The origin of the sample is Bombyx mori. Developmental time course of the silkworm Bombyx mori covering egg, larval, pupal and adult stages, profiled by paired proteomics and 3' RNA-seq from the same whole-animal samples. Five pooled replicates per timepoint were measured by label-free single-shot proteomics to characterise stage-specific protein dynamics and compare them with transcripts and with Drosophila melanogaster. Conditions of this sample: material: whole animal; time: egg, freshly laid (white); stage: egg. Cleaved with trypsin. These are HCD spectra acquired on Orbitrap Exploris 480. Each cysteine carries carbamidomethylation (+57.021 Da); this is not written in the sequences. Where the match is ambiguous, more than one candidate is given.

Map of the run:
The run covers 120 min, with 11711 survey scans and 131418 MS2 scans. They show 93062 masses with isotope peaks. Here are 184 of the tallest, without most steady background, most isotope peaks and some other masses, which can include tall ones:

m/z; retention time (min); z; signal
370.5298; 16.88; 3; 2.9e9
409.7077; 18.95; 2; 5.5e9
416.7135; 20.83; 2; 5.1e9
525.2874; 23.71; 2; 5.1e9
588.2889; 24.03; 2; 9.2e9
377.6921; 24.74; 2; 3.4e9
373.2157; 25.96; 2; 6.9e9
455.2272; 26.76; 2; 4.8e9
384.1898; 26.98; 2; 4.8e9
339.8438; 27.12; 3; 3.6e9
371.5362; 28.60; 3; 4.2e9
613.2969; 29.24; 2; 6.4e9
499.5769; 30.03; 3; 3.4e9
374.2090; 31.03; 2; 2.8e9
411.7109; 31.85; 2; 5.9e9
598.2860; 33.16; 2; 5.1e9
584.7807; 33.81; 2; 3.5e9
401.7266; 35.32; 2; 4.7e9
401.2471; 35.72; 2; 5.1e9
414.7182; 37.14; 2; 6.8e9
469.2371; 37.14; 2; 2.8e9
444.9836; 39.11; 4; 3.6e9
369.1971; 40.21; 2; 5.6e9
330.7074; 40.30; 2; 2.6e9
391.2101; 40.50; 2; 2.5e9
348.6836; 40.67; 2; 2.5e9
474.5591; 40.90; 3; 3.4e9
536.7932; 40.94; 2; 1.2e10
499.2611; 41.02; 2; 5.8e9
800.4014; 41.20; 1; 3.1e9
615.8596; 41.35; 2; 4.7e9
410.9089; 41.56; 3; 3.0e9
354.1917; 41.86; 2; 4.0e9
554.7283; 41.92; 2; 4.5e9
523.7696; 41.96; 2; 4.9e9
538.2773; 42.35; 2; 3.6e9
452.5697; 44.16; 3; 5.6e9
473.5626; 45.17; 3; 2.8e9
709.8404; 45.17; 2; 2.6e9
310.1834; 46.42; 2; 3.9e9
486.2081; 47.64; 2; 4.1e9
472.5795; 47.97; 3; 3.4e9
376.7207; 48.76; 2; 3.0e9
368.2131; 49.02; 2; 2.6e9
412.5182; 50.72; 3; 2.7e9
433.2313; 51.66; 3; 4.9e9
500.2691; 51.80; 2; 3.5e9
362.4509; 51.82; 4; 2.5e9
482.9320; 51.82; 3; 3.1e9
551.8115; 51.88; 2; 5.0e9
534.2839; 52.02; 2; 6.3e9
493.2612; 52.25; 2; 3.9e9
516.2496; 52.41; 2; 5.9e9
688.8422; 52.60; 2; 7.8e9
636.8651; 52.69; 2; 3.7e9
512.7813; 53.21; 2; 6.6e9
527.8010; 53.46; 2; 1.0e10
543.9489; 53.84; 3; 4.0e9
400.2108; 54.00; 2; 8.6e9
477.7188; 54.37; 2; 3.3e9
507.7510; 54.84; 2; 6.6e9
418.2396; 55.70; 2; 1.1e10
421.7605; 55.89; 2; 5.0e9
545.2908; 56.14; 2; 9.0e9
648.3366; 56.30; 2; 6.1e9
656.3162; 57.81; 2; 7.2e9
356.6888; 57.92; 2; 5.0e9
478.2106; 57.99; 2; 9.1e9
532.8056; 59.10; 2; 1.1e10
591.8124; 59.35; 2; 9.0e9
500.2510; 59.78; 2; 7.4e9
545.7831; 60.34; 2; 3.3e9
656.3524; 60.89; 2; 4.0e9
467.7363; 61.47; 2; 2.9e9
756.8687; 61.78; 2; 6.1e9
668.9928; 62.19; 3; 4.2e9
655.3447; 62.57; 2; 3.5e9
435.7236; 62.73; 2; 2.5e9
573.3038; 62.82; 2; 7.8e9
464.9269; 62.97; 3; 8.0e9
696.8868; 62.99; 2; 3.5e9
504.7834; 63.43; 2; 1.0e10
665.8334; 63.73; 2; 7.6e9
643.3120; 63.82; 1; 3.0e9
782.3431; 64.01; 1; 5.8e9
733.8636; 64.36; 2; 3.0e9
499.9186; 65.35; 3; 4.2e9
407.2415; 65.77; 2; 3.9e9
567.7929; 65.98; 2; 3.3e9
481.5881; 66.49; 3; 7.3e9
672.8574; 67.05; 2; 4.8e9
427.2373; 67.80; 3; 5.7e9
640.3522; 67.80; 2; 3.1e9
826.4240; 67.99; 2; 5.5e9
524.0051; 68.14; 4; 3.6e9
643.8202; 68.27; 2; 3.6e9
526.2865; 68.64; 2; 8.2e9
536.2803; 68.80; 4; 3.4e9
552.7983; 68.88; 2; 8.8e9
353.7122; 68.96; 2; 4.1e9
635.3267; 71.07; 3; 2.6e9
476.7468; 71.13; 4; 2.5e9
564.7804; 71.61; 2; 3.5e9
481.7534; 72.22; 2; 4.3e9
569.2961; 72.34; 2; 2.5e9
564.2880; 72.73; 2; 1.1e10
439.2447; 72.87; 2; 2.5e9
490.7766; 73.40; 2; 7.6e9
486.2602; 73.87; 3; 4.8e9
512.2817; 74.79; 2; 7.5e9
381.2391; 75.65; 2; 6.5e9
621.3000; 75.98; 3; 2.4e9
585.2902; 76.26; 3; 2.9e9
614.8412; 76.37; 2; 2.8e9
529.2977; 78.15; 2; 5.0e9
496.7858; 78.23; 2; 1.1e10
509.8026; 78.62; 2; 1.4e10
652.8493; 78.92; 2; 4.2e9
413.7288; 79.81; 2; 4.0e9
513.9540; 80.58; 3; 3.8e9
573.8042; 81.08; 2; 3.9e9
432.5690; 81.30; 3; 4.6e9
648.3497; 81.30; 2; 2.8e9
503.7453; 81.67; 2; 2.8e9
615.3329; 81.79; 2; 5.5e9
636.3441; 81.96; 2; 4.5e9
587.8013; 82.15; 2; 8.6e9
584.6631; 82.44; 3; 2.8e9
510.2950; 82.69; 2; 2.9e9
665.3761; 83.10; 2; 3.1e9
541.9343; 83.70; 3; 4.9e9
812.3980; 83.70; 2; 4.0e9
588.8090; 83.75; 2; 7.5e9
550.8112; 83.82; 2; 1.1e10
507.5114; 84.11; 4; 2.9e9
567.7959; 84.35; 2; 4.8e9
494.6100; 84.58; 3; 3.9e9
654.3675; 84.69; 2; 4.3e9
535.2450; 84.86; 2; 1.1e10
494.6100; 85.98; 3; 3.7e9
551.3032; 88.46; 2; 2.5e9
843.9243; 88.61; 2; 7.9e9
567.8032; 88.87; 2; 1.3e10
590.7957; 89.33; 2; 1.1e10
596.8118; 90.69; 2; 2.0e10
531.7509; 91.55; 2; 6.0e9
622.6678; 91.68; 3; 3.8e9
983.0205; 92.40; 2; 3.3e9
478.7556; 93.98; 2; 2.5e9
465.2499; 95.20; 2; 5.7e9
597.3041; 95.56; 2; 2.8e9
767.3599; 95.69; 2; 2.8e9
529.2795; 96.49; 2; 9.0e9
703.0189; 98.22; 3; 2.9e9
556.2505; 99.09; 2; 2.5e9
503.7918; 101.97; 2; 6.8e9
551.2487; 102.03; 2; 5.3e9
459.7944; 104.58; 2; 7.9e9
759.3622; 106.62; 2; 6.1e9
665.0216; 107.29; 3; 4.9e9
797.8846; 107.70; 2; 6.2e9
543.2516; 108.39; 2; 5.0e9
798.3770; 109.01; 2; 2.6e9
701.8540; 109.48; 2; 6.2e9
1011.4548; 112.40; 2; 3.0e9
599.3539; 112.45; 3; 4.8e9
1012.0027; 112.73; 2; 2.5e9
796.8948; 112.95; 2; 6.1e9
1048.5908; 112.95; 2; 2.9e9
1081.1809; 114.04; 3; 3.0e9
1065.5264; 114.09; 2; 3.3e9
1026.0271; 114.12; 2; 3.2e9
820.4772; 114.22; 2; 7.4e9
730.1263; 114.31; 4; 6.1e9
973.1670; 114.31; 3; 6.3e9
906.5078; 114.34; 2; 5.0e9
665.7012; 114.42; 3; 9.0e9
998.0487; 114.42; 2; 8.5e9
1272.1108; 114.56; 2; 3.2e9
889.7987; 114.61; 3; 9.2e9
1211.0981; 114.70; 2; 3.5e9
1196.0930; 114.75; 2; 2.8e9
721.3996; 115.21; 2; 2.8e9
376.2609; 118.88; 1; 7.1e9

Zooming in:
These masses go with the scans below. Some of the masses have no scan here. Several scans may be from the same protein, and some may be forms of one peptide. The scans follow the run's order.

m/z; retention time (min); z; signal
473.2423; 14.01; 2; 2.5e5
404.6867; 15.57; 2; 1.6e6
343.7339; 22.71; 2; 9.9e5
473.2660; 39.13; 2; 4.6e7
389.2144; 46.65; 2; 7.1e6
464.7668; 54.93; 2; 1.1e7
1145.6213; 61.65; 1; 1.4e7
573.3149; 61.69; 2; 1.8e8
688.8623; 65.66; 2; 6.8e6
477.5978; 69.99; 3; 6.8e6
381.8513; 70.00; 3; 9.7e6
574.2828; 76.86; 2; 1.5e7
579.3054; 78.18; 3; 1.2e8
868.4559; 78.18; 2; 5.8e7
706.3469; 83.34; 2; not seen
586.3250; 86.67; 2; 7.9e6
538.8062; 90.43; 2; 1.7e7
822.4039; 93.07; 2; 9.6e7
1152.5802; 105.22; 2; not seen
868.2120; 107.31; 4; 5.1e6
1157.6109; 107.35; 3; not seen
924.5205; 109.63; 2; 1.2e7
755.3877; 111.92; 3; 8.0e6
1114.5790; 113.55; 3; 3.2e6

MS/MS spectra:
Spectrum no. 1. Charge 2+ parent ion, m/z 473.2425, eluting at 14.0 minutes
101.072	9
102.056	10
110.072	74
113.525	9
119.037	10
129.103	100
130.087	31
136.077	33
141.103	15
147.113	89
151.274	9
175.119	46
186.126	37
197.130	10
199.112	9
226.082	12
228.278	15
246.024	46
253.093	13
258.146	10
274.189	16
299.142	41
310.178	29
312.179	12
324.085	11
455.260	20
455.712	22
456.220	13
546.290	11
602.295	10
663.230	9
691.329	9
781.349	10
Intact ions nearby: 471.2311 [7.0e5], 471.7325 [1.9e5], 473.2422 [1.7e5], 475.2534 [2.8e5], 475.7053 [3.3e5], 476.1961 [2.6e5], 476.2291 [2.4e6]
Marked peaks: -
Candidate: no peptide assigned

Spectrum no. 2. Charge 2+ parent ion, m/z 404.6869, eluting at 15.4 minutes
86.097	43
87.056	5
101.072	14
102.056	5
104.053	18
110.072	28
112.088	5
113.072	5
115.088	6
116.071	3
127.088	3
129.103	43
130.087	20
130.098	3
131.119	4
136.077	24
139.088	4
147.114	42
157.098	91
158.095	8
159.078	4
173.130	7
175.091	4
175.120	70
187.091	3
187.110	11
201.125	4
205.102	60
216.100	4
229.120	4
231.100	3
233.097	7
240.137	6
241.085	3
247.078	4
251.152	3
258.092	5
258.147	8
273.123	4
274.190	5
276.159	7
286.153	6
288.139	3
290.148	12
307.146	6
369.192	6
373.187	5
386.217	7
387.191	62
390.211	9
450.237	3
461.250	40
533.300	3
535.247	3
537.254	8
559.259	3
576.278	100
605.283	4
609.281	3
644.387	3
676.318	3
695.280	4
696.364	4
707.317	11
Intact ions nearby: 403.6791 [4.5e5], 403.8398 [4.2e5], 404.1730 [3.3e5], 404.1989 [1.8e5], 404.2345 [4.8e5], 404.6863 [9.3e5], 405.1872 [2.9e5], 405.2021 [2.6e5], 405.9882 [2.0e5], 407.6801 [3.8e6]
Marked peaks: 101.07 = imm Q, 104.05 = imm M, 112.09 = imm R-NH3, 158.10 = y1-NH3, 175.12 = y1, 205.10 = a2, 233.10 = b2, 286.15 = y2-NH3, 373.19 = y3-NH3, 390.21 = y3, 461.25 = y4, 576.28 = y5, 707.32 = y6
Candidate: TMDASQR 98%
Source protein: Mitochondrial aldehyde dehydrogenase (692889, Q2F5Y9)

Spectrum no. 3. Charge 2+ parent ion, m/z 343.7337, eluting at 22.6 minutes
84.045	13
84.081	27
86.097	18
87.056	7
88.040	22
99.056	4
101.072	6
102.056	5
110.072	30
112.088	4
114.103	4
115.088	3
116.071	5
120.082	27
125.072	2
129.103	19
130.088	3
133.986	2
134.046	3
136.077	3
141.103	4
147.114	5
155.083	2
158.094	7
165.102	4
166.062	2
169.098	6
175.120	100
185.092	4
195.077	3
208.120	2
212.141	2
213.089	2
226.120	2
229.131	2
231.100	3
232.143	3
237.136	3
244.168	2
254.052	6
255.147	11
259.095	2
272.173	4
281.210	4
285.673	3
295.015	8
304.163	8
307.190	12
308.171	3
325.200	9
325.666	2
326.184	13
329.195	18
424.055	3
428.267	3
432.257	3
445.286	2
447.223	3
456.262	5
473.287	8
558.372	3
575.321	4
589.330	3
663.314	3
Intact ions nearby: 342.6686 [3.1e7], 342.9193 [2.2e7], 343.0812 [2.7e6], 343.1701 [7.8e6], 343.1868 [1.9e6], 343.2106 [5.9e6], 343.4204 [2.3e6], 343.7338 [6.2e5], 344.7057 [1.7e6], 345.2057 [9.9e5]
Marked peaks: -
Candidate: not identified

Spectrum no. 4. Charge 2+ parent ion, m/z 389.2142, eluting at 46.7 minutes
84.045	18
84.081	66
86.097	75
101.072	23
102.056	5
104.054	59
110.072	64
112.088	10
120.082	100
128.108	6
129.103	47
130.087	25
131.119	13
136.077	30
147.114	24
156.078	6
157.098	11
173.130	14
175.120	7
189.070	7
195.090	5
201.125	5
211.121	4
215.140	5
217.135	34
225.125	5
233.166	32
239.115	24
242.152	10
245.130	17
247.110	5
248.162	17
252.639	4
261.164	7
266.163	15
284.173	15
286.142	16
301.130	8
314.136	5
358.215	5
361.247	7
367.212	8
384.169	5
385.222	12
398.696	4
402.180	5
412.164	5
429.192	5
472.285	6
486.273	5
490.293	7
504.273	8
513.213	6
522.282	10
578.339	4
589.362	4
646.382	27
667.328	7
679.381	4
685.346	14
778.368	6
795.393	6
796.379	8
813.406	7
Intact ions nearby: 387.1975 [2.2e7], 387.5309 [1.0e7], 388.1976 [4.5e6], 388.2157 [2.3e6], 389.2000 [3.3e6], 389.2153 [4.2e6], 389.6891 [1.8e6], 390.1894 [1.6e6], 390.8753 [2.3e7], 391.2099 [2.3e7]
Marked peaks: 84.05 = imm E-H2O, 84.08 = imm K-NH3, 86.10 = imm L/I, 102.06 = imm E, 104.05 = imm M, 129.10 = y1-H2O, 130.09 = y1-NH3, 147.11 = y1, 189.07 = b2, 248.16 = y2, 286.14 = internal-GVE, 361.25 = y3, 472.29 = y4-H2O, 490.29 = y4, 589.36 = y5, 646.38 = y6
Candidate: MGVEITK 99%
Source protein: Twinfilin (101740059, A0A8R2AQZ4)

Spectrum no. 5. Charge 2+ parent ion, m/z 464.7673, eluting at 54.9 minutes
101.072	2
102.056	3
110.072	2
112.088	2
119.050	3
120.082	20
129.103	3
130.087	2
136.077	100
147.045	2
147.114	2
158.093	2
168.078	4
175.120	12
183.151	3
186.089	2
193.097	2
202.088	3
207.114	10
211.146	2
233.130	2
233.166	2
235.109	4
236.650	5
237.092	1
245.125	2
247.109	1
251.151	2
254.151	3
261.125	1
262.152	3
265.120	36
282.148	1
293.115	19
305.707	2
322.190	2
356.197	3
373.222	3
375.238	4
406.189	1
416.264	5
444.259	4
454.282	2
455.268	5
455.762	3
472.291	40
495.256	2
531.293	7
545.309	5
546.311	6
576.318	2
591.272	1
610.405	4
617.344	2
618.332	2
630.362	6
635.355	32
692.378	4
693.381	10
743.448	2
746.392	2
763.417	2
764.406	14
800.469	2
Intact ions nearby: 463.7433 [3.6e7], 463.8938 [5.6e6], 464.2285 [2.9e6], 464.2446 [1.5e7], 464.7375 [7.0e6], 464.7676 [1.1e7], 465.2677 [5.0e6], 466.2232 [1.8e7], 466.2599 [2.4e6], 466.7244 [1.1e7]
Marked peaks: 101.07 = a1, 112.09 = imm R-NH3, 158.09 = a2, 168.08 = b2-H2O, 175.12 = y1, 186.09 = b2, 282.15 = b3-NH3, 416.26 = y3, 455.76 = parent-H2O^2+, 495.26 = b5-H2O, 531.29 = y4, 630.36 = y5, 743.45 = y6, 800.47 = y7
Candidate: QGIVDLQR 90%
Source protein: Twinfilin (101740059, A0A8R2AQZ4)
Probable second peptide in the scan: YAFTAPTR [z=2] - 235.11 = b2, 373.22 = y3, 444.26 = y4, 545.31 = y5, 692.38 = y6, 763.42 = y7

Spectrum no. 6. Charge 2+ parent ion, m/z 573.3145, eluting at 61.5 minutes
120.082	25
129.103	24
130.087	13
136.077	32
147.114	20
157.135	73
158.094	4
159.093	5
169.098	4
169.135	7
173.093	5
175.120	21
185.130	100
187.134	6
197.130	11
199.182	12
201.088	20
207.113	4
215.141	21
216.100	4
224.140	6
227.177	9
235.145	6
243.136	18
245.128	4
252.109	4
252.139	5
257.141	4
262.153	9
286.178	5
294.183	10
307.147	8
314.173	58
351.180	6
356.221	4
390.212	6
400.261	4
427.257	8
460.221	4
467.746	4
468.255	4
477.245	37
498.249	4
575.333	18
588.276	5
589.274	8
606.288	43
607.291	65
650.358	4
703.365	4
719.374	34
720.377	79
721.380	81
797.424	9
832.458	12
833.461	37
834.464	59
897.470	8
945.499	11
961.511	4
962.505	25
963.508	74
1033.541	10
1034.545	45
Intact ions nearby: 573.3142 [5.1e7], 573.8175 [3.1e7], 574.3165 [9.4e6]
Marked peaks: 157.14 = a2, 158.09 = y1-NH3, 175.12 = y1, 185.13 = b2, 245.13 = y2-NH3, 262.15 = y2, 286.18 = a3, 314.17 = b3, 356.22 = internal-ELL, 390.21 = y3, 427.26 = b4, 460.22 = y4-NH3, 477.25 = y4, 588.28 = y5-H2O, 606.29 = y5, 719.37 = y6, 832.46 = y7
Candidate: LAELLESQSR 99%
Source protein: Mitochondrial aldehyde dehydrogenase (692889, Q2F5Y9)

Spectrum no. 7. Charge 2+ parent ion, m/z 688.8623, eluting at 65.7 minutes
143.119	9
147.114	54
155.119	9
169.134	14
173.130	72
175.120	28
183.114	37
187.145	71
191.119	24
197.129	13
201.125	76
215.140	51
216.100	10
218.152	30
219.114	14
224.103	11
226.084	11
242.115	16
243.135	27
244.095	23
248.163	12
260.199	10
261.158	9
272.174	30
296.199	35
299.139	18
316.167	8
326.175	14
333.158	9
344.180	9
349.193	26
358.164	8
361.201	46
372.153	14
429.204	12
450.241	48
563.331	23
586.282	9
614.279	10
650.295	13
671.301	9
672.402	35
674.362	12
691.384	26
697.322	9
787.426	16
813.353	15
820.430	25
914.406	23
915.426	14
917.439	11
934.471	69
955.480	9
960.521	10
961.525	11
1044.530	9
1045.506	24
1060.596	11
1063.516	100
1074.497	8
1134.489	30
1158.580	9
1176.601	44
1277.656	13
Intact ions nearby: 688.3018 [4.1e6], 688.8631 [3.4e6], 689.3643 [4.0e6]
Marked peaks: 147.11 = y1, 173.13 = a2, 183.11 = b2-H2O, 187.15 = internal-TI-CO, 197.13 = internal-TI-H2O, 201.13 = b2, 215.14 = internal-TI, 216.10 = internal-EN-CO, 218.15 = y2, 226.08 = internal-EN-H2O, 243.14 = internal-IE, 244.10 = internal-EN, 296.20 = b3-H2O, 349.19 = y3, 372.15 = internal-NEQ, 450.24 = y4, 563.33 = y5, 674.36 = y6-NH3, 691.38 = y6, 820.43 = y7, 917.44 = y8-NH3, 934.47 = y8, 1045.51 = y9-H2O, 1063.52 = y9, 1158.58 = y10-H2O, 1176.60 = y10, 1277.66 = y11
Candidate: VTIENEQLTMAK 99%
Source protein: Twinfilin (101740059, A0A8R2AQZ4)

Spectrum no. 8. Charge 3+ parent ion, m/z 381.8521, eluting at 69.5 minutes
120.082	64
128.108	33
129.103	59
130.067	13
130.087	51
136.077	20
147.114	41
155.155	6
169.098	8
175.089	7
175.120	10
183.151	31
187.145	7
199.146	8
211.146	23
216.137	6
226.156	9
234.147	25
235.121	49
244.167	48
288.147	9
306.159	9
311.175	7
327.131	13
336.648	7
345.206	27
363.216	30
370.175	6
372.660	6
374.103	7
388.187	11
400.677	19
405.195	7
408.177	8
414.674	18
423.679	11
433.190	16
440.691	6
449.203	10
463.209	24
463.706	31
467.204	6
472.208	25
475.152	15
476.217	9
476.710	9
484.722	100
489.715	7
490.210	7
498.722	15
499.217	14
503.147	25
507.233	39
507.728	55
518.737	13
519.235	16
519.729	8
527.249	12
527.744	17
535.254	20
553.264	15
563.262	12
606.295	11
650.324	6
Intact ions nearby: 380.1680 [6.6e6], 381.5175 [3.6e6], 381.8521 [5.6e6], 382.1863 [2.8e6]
Marked peaks: -
Candidate: no peptide assigned

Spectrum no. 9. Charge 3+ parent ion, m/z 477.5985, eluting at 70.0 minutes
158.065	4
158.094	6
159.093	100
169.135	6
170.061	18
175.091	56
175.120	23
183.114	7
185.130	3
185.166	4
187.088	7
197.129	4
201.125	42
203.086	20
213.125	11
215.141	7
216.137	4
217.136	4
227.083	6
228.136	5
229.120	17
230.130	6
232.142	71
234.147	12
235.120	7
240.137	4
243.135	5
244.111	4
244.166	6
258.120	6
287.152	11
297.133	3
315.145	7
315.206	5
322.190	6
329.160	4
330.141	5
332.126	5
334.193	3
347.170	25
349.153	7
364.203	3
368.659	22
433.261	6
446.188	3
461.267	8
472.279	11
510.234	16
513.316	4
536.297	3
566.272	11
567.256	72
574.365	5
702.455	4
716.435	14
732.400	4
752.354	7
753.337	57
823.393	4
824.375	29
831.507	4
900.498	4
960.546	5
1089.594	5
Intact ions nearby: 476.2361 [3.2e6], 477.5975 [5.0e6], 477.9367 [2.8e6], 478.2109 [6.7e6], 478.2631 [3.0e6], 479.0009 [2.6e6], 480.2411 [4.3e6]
Marked peaks: 201.13 = a2, 216.14 = y2-H2O, 229.12 = b2, 234.15 = y2, 461.27 = y4, 536.30 = y9-H2O^2+, 574.37 = y5, 702.46 = y6, 831.51 = y7, 960.55 = y8, 1089.59 = y9
Candidate: IDLEEEKINLSK 90%
Source protein: Twinfilin (101740059, A0A8R2AQZ4)

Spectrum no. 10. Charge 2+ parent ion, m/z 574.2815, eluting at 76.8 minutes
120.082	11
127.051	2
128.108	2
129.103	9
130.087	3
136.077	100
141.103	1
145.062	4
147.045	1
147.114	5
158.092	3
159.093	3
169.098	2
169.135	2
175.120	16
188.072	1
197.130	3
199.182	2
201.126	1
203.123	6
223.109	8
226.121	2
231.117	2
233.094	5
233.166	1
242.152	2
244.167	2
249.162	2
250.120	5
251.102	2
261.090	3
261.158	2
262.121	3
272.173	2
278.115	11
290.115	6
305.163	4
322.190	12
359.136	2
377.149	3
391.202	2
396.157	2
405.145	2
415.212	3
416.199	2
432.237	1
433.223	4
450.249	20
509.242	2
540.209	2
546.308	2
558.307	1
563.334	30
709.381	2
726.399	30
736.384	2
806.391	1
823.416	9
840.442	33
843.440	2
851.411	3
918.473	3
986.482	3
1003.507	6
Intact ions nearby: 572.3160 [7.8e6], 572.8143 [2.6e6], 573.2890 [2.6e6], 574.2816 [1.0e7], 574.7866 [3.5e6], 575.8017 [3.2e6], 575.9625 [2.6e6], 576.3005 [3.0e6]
Marked peaks: 120.08 = imm F, 127.05 = b2-H2O, 136.08 = imm Y, 145.06 = b2, 158.09 = y1-NH3, 175.12 = y1, 242.15 = internal-LQ, 250.12 = internal-YN-CO, 278.12 = internal-YN, 290.12 = b3-H2O, 305.16 = y2-NH3, 322.19 = y2, 391.20 = internal-NYL, 405.15 = b4-NH3, 432.24 = y3-H2O, 433.22 = y3-NH3, 450.25 = y3, 546.31 = y4-NH3, 563.33 = y4, 726.40 = y5, 823.42 = y6-NH3, 840.44 = y6, 986.48 = y7-NH3, 1003.51 = y7
Candidate: GSYNYLQFR 99%
Source protein: Twinfilin (101740059, A0A8R2AQZ4)

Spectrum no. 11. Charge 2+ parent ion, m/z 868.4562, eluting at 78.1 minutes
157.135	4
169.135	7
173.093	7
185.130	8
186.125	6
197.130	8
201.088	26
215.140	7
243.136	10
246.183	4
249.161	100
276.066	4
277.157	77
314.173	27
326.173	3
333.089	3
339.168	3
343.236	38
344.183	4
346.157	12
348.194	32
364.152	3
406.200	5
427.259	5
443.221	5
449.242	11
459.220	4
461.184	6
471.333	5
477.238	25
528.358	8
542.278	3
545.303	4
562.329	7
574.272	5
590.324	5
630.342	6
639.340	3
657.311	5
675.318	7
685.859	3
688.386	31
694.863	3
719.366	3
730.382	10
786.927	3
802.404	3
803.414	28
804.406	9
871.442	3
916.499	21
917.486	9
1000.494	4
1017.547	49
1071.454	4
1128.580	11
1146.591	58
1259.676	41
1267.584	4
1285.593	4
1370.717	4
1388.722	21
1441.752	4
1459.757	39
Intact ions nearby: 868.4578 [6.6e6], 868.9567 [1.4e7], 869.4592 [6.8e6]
Marked peaks: 157.14 = internal-LA-CO, 169.14 = internal-PV-CO, 173.09 = internal-AE-CO, 185.13 = internal-LA, 186.13 = internal-GK, 197.13 = internal-PV, 201.09 = internal-AE, 215.14 = internal-TL, 243.14 = internal-EL, 246.18 = y2, 249.16 = a2, 276.07 = internal-DC, 277.16 = b2, 314.17 = internal-LAE, 326.17 = internal-LET-H2O, 333.09 = internal-DCG, 343.24 = y3, 344.18 = internal-LET, 346.16 = internal-CGK, 348.19 = b3, 427.26 = internal-LAEL, 449.24 = a4, 461.18 = internal-DCGK, 471.33 = y4, 477.24 = b4, 528.36 = y5, 562.33 = a5, 590.32 = b5, 630.34 = y11^2+, 685.86 = y12-H2O^2+, 688.39 = y6, 694.86 = y12^2+, 719.37 = b6, 730.38 = y13^2+, 786.93 = y14^2+, 802.40 = b7-H2O, 803.41 = y7, 916.50 = y8, 1017.55 = y9, 1128.58 = y10-H2O, 1146.59 = y10, 1259.68 = y11, 1370.72 = y12-H2O, 1388.72 = y12, 1441.75 = y13-H2O, 1459.76 = y13
Candidate: YLAELETLDCGKPVK 99%
Source protein: Mitochondrial aldehyde dehydrogenase (692889, Q2F5Y9)

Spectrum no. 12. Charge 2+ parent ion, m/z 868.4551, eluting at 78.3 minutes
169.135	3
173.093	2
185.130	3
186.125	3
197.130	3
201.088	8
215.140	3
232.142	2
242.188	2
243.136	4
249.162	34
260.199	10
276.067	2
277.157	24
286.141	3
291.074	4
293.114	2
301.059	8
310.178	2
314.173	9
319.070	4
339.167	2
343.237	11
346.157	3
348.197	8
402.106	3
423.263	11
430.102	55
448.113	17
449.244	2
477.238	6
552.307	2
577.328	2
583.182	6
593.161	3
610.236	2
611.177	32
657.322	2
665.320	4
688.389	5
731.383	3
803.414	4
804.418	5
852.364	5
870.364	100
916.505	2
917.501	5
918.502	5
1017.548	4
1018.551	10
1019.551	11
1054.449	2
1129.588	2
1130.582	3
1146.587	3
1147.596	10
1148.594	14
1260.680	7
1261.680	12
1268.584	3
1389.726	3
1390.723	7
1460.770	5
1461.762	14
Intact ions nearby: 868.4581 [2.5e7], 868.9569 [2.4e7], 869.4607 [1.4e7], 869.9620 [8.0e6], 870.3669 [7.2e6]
The same precursor as scan 11 and at about the same time. The peaks in common include scan 11's b3, b4, y3, y6, y7, y8, y9 and y10.
Marked peaks: 249.16 = a2, 277.16 = b2, 343.24 = y3, 348.20 = b3, 449.24 = a4, 477.24 = b4, 688.39 = y6, 803.41 = y7, 916.51 = y8, 1017.55 = y9, 1146.59 = y10
Candidate: YLAELETLDCGKPVK 99%
Source protein: Mitochondrial aldehyde dehydrogenase (692889, Q2F5Y9)

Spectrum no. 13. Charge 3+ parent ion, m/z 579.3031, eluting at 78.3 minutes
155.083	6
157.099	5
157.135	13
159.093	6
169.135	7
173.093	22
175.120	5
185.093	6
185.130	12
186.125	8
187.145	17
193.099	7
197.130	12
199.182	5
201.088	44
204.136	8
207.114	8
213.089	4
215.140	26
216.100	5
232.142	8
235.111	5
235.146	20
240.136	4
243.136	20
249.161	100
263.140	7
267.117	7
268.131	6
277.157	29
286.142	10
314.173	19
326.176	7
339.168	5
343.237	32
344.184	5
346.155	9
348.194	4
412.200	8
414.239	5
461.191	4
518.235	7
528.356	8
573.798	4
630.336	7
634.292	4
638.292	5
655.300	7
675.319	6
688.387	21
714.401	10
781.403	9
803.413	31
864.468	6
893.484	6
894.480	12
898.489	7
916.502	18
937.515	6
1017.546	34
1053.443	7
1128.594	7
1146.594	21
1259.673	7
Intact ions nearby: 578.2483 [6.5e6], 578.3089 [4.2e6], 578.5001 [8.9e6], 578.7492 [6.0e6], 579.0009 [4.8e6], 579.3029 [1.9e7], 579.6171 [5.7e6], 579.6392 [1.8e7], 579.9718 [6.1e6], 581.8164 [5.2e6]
Same neutral mass as scan 12, in a different charge state and at about the same time. Shared peaks include that scan's b2, b3, y3, y6, y7, y8, y9 and y10.
Marked peaks: 157.14 = internal-LA-CO, 169.14 = internal-PV-CO, 173.09 = internal-AE-CO, 185.13 = internal-LA, 186.13 = internal-GK, 187.15 = internal-TL-CO, 197.13 = internal-PV, 201.09 = internal-AE, 215.14 = internal-TL, 243.14 = internal-EL, 249.16 = a2, 277.16 = b2, 314.17 = internal-LAE, 326.18 = internal-LET-H2O, 343.24 = y3, 344.18 = internal-LET, 346.16 = internal-CGK, 348.19 = b3, 528.36 = y5, 573.80 = y10^2+, 630.34 = y11^2+, 688.39 = y6, 803.41 = y7, 898.49 = y8-H2O, 916.50 = y8, 1017.55 = y9, 1146.59 = y10, 1259.67 = y11
Candidate: YLAELETLDCGKPVK 90%
Source protein: Mitochondrial aldehyde dehydrogenase (692889, Q2F5Y9)

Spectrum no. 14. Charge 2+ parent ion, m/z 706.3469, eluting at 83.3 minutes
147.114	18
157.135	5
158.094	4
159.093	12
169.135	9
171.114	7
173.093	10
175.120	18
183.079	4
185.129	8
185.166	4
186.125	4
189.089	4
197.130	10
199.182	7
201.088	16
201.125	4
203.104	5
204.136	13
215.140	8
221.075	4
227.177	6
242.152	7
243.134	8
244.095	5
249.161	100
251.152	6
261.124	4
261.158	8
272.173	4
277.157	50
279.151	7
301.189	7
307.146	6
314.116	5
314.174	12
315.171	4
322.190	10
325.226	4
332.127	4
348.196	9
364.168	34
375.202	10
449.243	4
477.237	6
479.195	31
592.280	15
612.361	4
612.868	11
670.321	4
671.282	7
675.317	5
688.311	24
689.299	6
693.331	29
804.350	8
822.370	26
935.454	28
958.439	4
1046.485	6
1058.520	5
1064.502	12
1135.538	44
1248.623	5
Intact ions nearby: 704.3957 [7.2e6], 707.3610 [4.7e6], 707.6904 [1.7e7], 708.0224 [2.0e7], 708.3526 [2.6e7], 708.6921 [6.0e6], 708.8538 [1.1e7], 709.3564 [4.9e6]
Relative to scan 13, the neutral mass is about 324.21 Da lighter. The peaks in common include scan 13's b2 and b3. Moved by the same mass: scan 13's y7 to 479.20 (y4 here), y8 to 592.28 (y5 here), y9 to 693.33 (y6 here), y10 to 822.37 (y7 here), y11 to 935.45 (y8 here).
Marked peaks: 147.11 = y1, 157.14 = internal-LA-CO, 173.09 = internal-AE-CO, 183.08 = internal-AE-H2O, 185.13 = internal-LA, 186.13 = y2-H2O, 197.13 = internal-TL-H2O, 201.09 = internal-AE, 204.14 = y2, 215.14 = internal-TL, 243.13 = internal-EL, 249.16 = a2, 277.16 = b2, 314.17 = internal-LAE, 348.20 = b3, 364.17 = y3, 449.24 = a4, 477.24 = b4, 479.20 = y4, 592.28 = y5, 675.32 = y6-H2O, 693.33 = y6, 822.37 = y7, 935.45 = y8, 1046.49 = y9-H2O, 1064.50 = y9, 1135.54 = y10, 1248.62 = y11
Candidate: YLAELETLDCGK 99%
Source protein: Mitochondrial aldehyde dehydrogenase (692889, Q2F5Y9)

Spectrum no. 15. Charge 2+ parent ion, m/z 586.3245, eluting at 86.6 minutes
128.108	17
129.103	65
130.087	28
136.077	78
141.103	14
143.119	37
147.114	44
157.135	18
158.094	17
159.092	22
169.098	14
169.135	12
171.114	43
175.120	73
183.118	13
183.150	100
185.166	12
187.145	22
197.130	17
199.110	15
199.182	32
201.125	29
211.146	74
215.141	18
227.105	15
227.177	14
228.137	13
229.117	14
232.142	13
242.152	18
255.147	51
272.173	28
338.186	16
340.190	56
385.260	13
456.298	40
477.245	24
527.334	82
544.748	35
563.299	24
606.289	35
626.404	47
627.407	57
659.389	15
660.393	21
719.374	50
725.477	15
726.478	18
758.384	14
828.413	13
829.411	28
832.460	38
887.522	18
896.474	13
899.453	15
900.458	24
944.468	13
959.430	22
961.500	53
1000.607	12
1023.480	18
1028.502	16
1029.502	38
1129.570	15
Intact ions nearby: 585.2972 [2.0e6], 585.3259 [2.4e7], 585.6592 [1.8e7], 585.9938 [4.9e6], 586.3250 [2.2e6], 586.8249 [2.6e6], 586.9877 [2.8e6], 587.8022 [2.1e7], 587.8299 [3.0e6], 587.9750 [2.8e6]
Compared with scan 6, the neutral mass is about 26.02 Da heavier. The peaks in common include scan 6's y1, y4, y5, y6 and y7. Moved by the same mass: scan 6's b2 to 211.15, b3 to 340.19.
Marked peaks: 158.09 = y1-NH3, 175.12 = y1, 183.15 = a2, 211.15 = b2, 340.19 = b3, 477.25 = y4, 606.29 = y5, 719.37 = y6, 832.46 = y7, 944.47 = y8-NH3, 961.50 = y8
Candidate: (+26)-LAELLESQSR 85%
Source protein: Mitochondrial aldehyde dehydrogenase (692889, Q2F5Y9)

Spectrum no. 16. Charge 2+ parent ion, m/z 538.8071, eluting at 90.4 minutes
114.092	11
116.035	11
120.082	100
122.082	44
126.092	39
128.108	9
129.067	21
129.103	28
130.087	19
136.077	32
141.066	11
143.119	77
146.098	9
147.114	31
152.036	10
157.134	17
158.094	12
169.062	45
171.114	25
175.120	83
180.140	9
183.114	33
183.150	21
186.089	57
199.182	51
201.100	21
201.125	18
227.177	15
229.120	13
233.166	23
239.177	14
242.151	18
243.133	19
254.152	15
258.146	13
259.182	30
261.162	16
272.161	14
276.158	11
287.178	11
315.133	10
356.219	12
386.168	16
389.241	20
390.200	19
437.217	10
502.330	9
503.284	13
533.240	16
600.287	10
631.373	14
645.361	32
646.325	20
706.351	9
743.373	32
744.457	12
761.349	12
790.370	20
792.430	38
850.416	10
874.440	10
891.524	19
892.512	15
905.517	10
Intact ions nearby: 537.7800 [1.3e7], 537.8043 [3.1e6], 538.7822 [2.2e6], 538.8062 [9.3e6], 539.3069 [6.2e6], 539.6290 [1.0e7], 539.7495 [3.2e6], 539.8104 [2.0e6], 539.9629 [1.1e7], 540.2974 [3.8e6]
Marked peaks: 120.08 = imm F, 129.10 = y1-H2O, 130.09 = y1-NH3, 147.11 = y1, 158.09 = a2, 169.06 = b2-NH3, 186.09 = b2, 258.15 = y2-H2O, 276.16 = y2, 356.22 = internal-LEI, 389.24 = y3, 502.33 = y4, 631.37 = y5, 744.46 = y6, 891.52 = y7
Candidate: GQFLEIIEK 99%
Source protein: Twinfilin (101740059, A0A8R2AQZ4)

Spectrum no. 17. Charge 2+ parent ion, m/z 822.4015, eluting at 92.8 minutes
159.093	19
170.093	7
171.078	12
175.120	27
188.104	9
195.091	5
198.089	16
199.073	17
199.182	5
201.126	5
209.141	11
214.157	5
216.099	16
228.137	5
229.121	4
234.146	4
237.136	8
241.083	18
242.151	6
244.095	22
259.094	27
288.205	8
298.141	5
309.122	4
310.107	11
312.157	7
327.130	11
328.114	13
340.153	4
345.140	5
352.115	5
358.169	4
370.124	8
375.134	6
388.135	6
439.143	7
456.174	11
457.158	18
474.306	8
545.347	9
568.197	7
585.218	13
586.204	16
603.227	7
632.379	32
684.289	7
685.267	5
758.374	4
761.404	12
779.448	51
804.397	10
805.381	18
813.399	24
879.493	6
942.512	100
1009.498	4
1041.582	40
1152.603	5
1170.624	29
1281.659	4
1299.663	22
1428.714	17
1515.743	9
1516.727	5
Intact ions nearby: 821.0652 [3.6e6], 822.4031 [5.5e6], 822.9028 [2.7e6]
Marked peaks: 175.12 = y1, 188.10 = a2, 198.09 = b2-H2O, 199.07 = b2-NH3, 201.13 = internal-EV-CO, 216.10 = b2, 229.12 = internal-EV, 241.08 = internal-EE-H2O, 259.09 = internal-EE, 288.21 = y2, 327.13 = b3-H2O, 328.11 = b3-NH3, 345.14 = b3, 388.14 = internal-EEE, 456.17 = b4-H2O, 457.16 = b4-NH3, 474.31 = y4, 545.35 = y5, 585.22 = b5-H2O, 586.20 = b5-NH3, 603.23 = b5, 632.38 = y6, 684.29 = b6-H2O, 685.27 = b6-NH3, 758.37 = y13^2+, 779.45 = y7, 813.40 = parent-H2O^2+, 942.51 = y8, 1041.58 = y9, 1152.60 = y10-H2O, 1170.62 = y10, 1281.66 = y11-H2O, 1299.66 = y11, 1428.71 = y12, 1515.74 = y13
Candidate: QSEEEVYFSASVLR 99%
Source protein: Mitochondrial aldehyde dehydrogenase (692889, Q2F5Y9)

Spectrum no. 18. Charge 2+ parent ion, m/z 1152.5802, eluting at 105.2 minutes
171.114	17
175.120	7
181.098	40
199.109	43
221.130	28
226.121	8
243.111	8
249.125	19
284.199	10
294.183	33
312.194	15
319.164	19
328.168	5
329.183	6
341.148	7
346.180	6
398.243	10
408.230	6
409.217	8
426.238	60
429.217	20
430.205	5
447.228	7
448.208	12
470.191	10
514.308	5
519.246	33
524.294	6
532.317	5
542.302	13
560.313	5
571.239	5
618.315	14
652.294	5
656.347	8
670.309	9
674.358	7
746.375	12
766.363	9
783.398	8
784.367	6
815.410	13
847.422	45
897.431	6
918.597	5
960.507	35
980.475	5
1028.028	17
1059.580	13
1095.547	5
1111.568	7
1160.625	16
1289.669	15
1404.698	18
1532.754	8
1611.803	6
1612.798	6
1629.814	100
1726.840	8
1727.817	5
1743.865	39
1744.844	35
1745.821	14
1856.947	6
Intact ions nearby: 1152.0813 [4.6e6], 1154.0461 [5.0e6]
Marked peaks: 171.11 = internal-VA, 181.10 = internal-PT-H2O, 199.11 = internal-PT, 221.13 = a2, 226.12 = internal-PQ, 249.13 = b2, 294.18 = internal-PTI-H2O, 312.19 = internal-PTI, 319.16 = y3, 328.17 = b3-H2O, 329.18 = internal-TIN, 341.15 = internal-PQD, 346.18 = b3, 426.24 = internal-PTIN, 429.22 = b4-H2O, 447.23 = b4, 448.21 = y4, 470.19 = internal-PQDE, 519.25 = y5, 532.32 = a5, 542.30 = b5-H2O, 560.31 = b5, 571.24 = internal-PQDET, 618.32 = y6, 656.35 = b6-H2O, 670.31 = internal-PQDETV, 674.36 = b6, 746.38 = y7, 815.41 = y15^2+, 847.42 = y8, 960.51 = y9, 1028.03 = y19^2+, 1059.58 = y10, 1160.63 = y11, 1289.67 = y12, 1404.70 = y13, 1532.75 = y14, 1611.80 = y15-H2O, 1612.80 = y15-NH3, 1629.81 = y15, 1726.84 = y16-NH3, 1743.87 = y16, 1856.95 = y17
Candidate: TFPTINPQDETVITQVAEGDK picked at isotope +1 99%
Source protein: Mitochondrial aldehyde dehydrogenase (692889, Q2F5Y9)

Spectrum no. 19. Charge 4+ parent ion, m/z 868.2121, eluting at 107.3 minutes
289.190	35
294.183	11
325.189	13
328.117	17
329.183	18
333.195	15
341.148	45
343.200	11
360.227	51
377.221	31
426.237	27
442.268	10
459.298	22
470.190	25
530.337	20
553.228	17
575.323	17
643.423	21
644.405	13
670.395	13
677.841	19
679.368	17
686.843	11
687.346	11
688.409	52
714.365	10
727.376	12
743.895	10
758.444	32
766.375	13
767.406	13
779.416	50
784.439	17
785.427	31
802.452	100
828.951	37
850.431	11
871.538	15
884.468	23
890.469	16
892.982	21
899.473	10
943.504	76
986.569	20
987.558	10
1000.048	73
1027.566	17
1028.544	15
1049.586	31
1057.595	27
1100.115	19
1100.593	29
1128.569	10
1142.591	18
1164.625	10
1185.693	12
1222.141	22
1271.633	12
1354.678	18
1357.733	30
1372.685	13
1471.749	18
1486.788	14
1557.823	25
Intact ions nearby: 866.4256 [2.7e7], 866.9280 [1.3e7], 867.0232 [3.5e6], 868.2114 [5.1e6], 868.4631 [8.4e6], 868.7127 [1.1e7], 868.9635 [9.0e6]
Marked peaks: 289.19 = y3, 325.19 = internal-INP, 329.18 = internal-TIN, 341.15 = internal-PQD, 343.20 = y4-NH3, 360.23 = y4, 377.22 = b3, 426.24 = internal-PTIN, 442.27 = y5-NH3, 459.30 = y5, 470.19 = internal-PQDE, 530.34 = y6, 575.32 = b5, 643.42 = y7, 670.40 = b6-H2O, 677.84 = b12-H2O^2+, 679.37 = y14^2+, 686.84 = b12^2+, 687.35 = b12^2+ isotope, 688.41 = b6, 727.38 = b13-H2O^2+, 743.90 = y15^2+, 758.44 = y8, 779.42 = y16^2+, 784.44 = b7-H2O, 785.43 = b7-NH3, 802.45 = b7, 828.95 = y17^2+, 871.54 = y9, 884.47 = y18-NH3^2+, 892.98 = y18^2+, 943.50 = y19^2+, 986.57 = y10, 1000.05 = y20^2+, 1027.57 = b9, 1049.59 = y21^2+, 1057.60 = y11, 1100.12 = y22^2+, 1142.59 = b10, 1164.63 = y23^2+, 1185.69 = y12, 1222.14 = y24^2+, 1271.63 = b11, 1354.68 = b12-H2O, 1357.73 = y14, 1372.69 = b12, 1471.75 = b13, 1486.79 = y15, 1557.82 = y16
Candidate: KTFPTINPQDETVITQVAEGDKADIDLAVAAAK 99%
Source protein: Mitochondrial aldehyde dehydrogenase (692889, Q2F5Y9)

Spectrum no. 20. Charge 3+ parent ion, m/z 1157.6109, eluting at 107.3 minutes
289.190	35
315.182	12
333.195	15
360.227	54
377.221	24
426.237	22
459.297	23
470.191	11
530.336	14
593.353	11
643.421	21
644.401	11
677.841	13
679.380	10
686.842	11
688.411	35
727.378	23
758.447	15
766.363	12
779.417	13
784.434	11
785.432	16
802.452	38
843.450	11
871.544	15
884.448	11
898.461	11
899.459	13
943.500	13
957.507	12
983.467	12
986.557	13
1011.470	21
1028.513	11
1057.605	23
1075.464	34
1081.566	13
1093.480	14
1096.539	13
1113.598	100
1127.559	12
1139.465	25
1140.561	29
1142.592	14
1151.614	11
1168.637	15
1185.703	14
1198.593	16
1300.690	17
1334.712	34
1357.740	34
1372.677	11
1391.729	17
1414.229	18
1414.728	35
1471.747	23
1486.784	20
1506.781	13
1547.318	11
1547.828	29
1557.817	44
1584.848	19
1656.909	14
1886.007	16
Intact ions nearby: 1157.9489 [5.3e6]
Marked peaks: 289.19 = y3, 360.23 = y4, 377.22 = b3, 426.24 = internal-PTIN, 459.30 = y5, 470.19 = internal-PQDE, 530.34 = y6, 593.35 = y12^2+, 643.42 = y7, 677.84 = b12-H2O^2+, 679.38 = y14^2+, 686.84 = b12^2+, 688.41 = b6, 727.38 = b13-H2O^2+, 758.45 = y8, 779.42 = y16^2+, 784.43 = b7-H2O, 785.43 = b7-NH3, 802.45 = b7, 843.45 = b15^2+, 871.54 = y9, 898.46 = b16-H2O^2+, 943.50 = y19^2+, 986.56 = y10, 1057.61 = y11, 1142.59 = b10, 1151.61 = parent-NH3^3+, 1185.70 = y12, 1198.59 = b22-NH3^2+, 1334.71 = y26^2+, 1357.74 = y14, 1372.68 = b12, 1391.73 = y27^2+, 1414.23 = b26^2+, 1414.73 = b26^2+ isotope, 1471.75 = b13, 1486.78 = y15, 1547.32 = y30^2+, 1547.83 = y30^2+ isotope, 1557.82 = y16, 1584.85 = b14, 1656.91 = y17, 1886.01 = y19
Candidate: KTFPTINPQDETVITQVAEGDKADIDLAVAAAK picked at isotope +1 99%
Source protein: Mitochondrial aldehyde dehydrogenase (692889, Q2F5Y9)

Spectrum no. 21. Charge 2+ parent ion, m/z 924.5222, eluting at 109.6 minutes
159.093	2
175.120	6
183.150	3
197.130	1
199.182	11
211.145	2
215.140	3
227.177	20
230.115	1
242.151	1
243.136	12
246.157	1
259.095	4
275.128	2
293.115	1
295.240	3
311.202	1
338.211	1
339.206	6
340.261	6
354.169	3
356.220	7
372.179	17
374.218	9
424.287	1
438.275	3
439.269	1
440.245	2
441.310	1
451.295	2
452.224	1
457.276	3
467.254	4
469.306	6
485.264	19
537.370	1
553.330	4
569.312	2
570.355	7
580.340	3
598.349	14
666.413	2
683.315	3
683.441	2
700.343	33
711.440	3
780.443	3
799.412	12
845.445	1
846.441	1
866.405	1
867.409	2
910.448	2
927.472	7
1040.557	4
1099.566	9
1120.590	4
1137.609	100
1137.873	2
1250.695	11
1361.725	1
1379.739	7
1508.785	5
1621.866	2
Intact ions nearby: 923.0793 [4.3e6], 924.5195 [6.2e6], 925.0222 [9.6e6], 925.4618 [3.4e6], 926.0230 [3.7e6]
Marked peaks: 175.12 = y1, 183.15 = internal-LP-CO, 197.13 = internal-VP, 199.18 = a2, 211.15 = internal-LP, 215.14 = internal-LE-CO, 227.18 = b2, 242.15 = internal-LQ, 243.14 = internal-LE, 246.16 = y2, 259.10 = internal-EE, 338.21 = internal-LLE-H2O, 339.21 = internal-PLQ, 340.26 = b3, 354.17 = internal-LEE-H2O, 356.22 = internal-LLE, 372.18 = internal-LEE, 374.22 = y3, 438.28 = internal-PLQV, 441.31 = a4, 451.30 = b4-H2O, 469.31 = b4, 485.26 = internal-LLEE, 569.31 = y10^2+, 570.36 = a5, 580.34 = b5-H2O, 598.35 = b5, 683.32 = y6-NH3, 683.44 = a6, 700.34 = y6, 711.44 = b6, 799.41 = y7, 910.45 = y8-NH3, 927.47 = y8, 1040.56 = y9, 1120.59 = y10-NH3, 1137.61 = y10, 1250.70 = y11, 1361.73 = y12-H2O, 1379.74 = y12, 1508.79 = y13, 1621.87 = y14
Candidate: ILLEELPLQVPNDQAR 99%
Source protein: Twinfilin (101740059, A0A8R2AQZ4)

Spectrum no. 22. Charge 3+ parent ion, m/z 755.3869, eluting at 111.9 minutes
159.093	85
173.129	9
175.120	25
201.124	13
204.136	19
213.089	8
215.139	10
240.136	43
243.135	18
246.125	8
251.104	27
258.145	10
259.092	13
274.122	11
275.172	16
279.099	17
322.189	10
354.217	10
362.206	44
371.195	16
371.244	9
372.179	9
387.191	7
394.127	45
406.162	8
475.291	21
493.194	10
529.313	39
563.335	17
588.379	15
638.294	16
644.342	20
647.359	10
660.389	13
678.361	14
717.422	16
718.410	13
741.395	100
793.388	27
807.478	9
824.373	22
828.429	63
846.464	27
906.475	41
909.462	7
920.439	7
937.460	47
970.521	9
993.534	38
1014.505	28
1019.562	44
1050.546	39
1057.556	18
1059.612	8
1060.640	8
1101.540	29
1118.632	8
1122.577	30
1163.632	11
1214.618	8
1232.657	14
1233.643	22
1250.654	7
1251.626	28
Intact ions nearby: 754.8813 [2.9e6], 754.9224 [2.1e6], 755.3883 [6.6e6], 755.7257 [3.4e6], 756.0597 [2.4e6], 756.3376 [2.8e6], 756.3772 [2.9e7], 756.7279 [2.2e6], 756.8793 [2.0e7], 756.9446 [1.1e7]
Marked peaks: 159.09 = imm W, 173.13 = internal-SL-CO, 175.12 = y1, 201.12 = internal-SL, 213.09 = internal-PD, 240.14 = internal-SLG-H2O, 246.13 = b5-H2O^2+, 258.15 = internal-SLG, 274.12 = internal-SW, 354.22 = y3-NH3, 371.24 = y3, 529.31 = y5, 638.29 = b6, 644.34 = y6, 741.40 = y7, 824.37 = b7, 828.43 = y8, 909.46 = a8, 920.44 = b8-NH3, 937.46 = b8, 1014.51 = y9, 1050.55 = b9, 1101.54 = y10, 1163.63 = b10, 1214.62 = y11, 1232.66 = b11-H2O, 1233.64 = b11-NH3, 1250.65 = b11
Candidate: NSLGHEWLLLSWSPDSAPVR 90%
Source protein: Twinfilin (101740059, A0A8R2AQZ4)
Probable second peptide in the scan: DYDVLLDDGFALR [z=2] - 279.10 = b2, 394.13 = b3, 493.19 = b4, 563.34 = y5, 678.36 = y6, 793.39 = y7, 906.48 = y8, 1019.56 = y9, 1118.63 = y10

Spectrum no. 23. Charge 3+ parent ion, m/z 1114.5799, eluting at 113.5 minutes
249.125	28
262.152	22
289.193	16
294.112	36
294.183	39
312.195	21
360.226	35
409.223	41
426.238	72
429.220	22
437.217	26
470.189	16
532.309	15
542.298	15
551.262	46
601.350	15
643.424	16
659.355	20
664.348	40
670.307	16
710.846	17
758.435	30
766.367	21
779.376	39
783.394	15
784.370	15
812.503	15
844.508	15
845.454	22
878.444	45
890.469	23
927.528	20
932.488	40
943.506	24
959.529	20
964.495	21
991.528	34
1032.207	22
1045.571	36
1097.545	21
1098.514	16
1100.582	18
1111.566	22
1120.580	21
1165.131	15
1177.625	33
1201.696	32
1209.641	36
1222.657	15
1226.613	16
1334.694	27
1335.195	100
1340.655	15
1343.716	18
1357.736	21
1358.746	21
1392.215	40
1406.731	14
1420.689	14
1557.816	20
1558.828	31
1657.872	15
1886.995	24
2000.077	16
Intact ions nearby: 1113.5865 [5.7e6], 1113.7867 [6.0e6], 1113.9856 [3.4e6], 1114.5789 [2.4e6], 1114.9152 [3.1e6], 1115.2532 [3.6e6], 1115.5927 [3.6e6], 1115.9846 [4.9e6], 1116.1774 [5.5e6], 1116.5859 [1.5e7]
Against scan 19, this peptide measures about 128.10 Da lighter. The peaks in common include that scan's y4, y7, y14, y16 and y19^2+. Moved by the same mass: that scan's b3 to 249.13 (b2 here).
Marked peaks: 249.13 = b2, 360.23 = y4, 429.22 = b4-H2O, 542.30 = b5-H2O, 643.42 = y7, 943.51 = y19^2+, 991.53 = y20-NH3^2+, 1334.69 = y26^2+, 1357.74 = y14, 1358.75 = y14 isotope, 1557.82 = y16, 1558.83 = y16 isotope
Candidate: TFPTINPQDETVITQVAEGDKADIDLAVAAAK 90%
Source protein: Mitochondrial aldehyde dehydrogenase (692889, Q2F5Y9)

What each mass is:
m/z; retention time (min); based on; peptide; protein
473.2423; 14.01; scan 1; unknown; -
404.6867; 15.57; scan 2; TMDASQR; Mitochondrial aldehyde dehydrogenase (Q2F5Y9)
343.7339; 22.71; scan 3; unknown; -
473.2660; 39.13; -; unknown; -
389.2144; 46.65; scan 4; MGVEITK; Twinfilin (A0A8R2AQZ4)
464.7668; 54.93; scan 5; QGIVDLQR; Twinfilin (A0A8R2AQZ4)
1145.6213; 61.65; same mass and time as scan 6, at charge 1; LAELLESQSR; Mitochondrial aldehyde dehydrogenase (Q2F5Y9)
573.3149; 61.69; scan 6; LAELLESQSR; Mitochondrial aldehyde dehydrogenase (Q2F5Y9)
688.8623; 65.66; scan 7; VTIENEQLTMAK; Twinfilin (A0A8R2AQZ4)
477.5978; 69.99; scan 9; IDLEEEKINLSK; Twinfilin (A0A8R2AQZ4)
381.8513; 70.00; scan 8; unknown; -
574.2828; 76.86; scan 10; GSYNYLQFR; Twinfilin (A0A8R2AQZ4)
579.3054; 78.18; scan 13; YLAELETLDCGKPVK; Mitochondrial aldehyde dehydrogenase (Q2F5Y9)
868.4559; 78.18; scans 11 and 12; YLAELETLDCGKPVK; Mitochondrial aldehyde dehydrogenase (Q2F5Y9)
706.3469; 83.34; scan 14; YLAELETLDCGK; Mitochondrial aldehyde dehydrogenase (Q2F5Y9)
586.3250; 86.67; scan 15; (+26)-LAELLESQSR; Mitochondrial aldehyde dehydrogenase (Q2F5Y9)
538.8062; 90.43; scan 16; GQFLEIIEK; Twinfilin (A0A8R2AQZ4)
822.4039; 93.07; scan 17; QSEEEVYFSASVLR; Mitochondrial aldehyde dehydrogenase (Q2F5Y9)
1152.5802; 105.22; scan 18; TFPTINPQDETVITQVAEGDK picked at isotope +1; Mitochondrial aldehyde dehydrogenase (Q2F5Y9)
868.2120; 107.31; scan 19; KTFPTINPQDETVITQVAEGDKADIDLAVAAAK; Mitochondrial aldehyde dehydrogenase (Q2F5Y9)
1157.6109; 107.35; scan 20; KTFPTINPQDETVITQVAEGDKADIDLAVAAAK picked at isotope +1; Mitochondrial aldehyde dehydrogenase (Q2F5Y9)
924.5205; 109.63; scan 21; ILLEELPLQVPNDQAR; Twinfilin (A0A8R2AQZ4)
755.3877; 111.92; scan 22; NSLGHEWLLLSWSPDSAPVR; Twinfilin (A0A8R2AQZ4)
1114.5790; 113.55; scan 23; TFPTINPQDETVITQVAEGDKADIDLAVAAAK; Mitochondrial aldehyde dehydrogenase (Q2F5Y9)

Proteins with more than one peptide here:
- Scans 2, 6, 11, 12, 13, 14, 15, 17, 18, 19, 20 and 23: 8 peptides of Mitochondrial aldehyde dehydrogenase (692889, Q2F5Y9). These scans cover residues 24-56, 67-73 and 80-118 of its 488 residues.
- Scans 4, 5, 7, 9, 10, 16, 21 and 22: 8 peptides of Twinfilin (101740059, A0A8R2AQZ4). These scans cover residues 30-41, 77-96, 188-216, 220-235 and 277-292 of its 343 residues.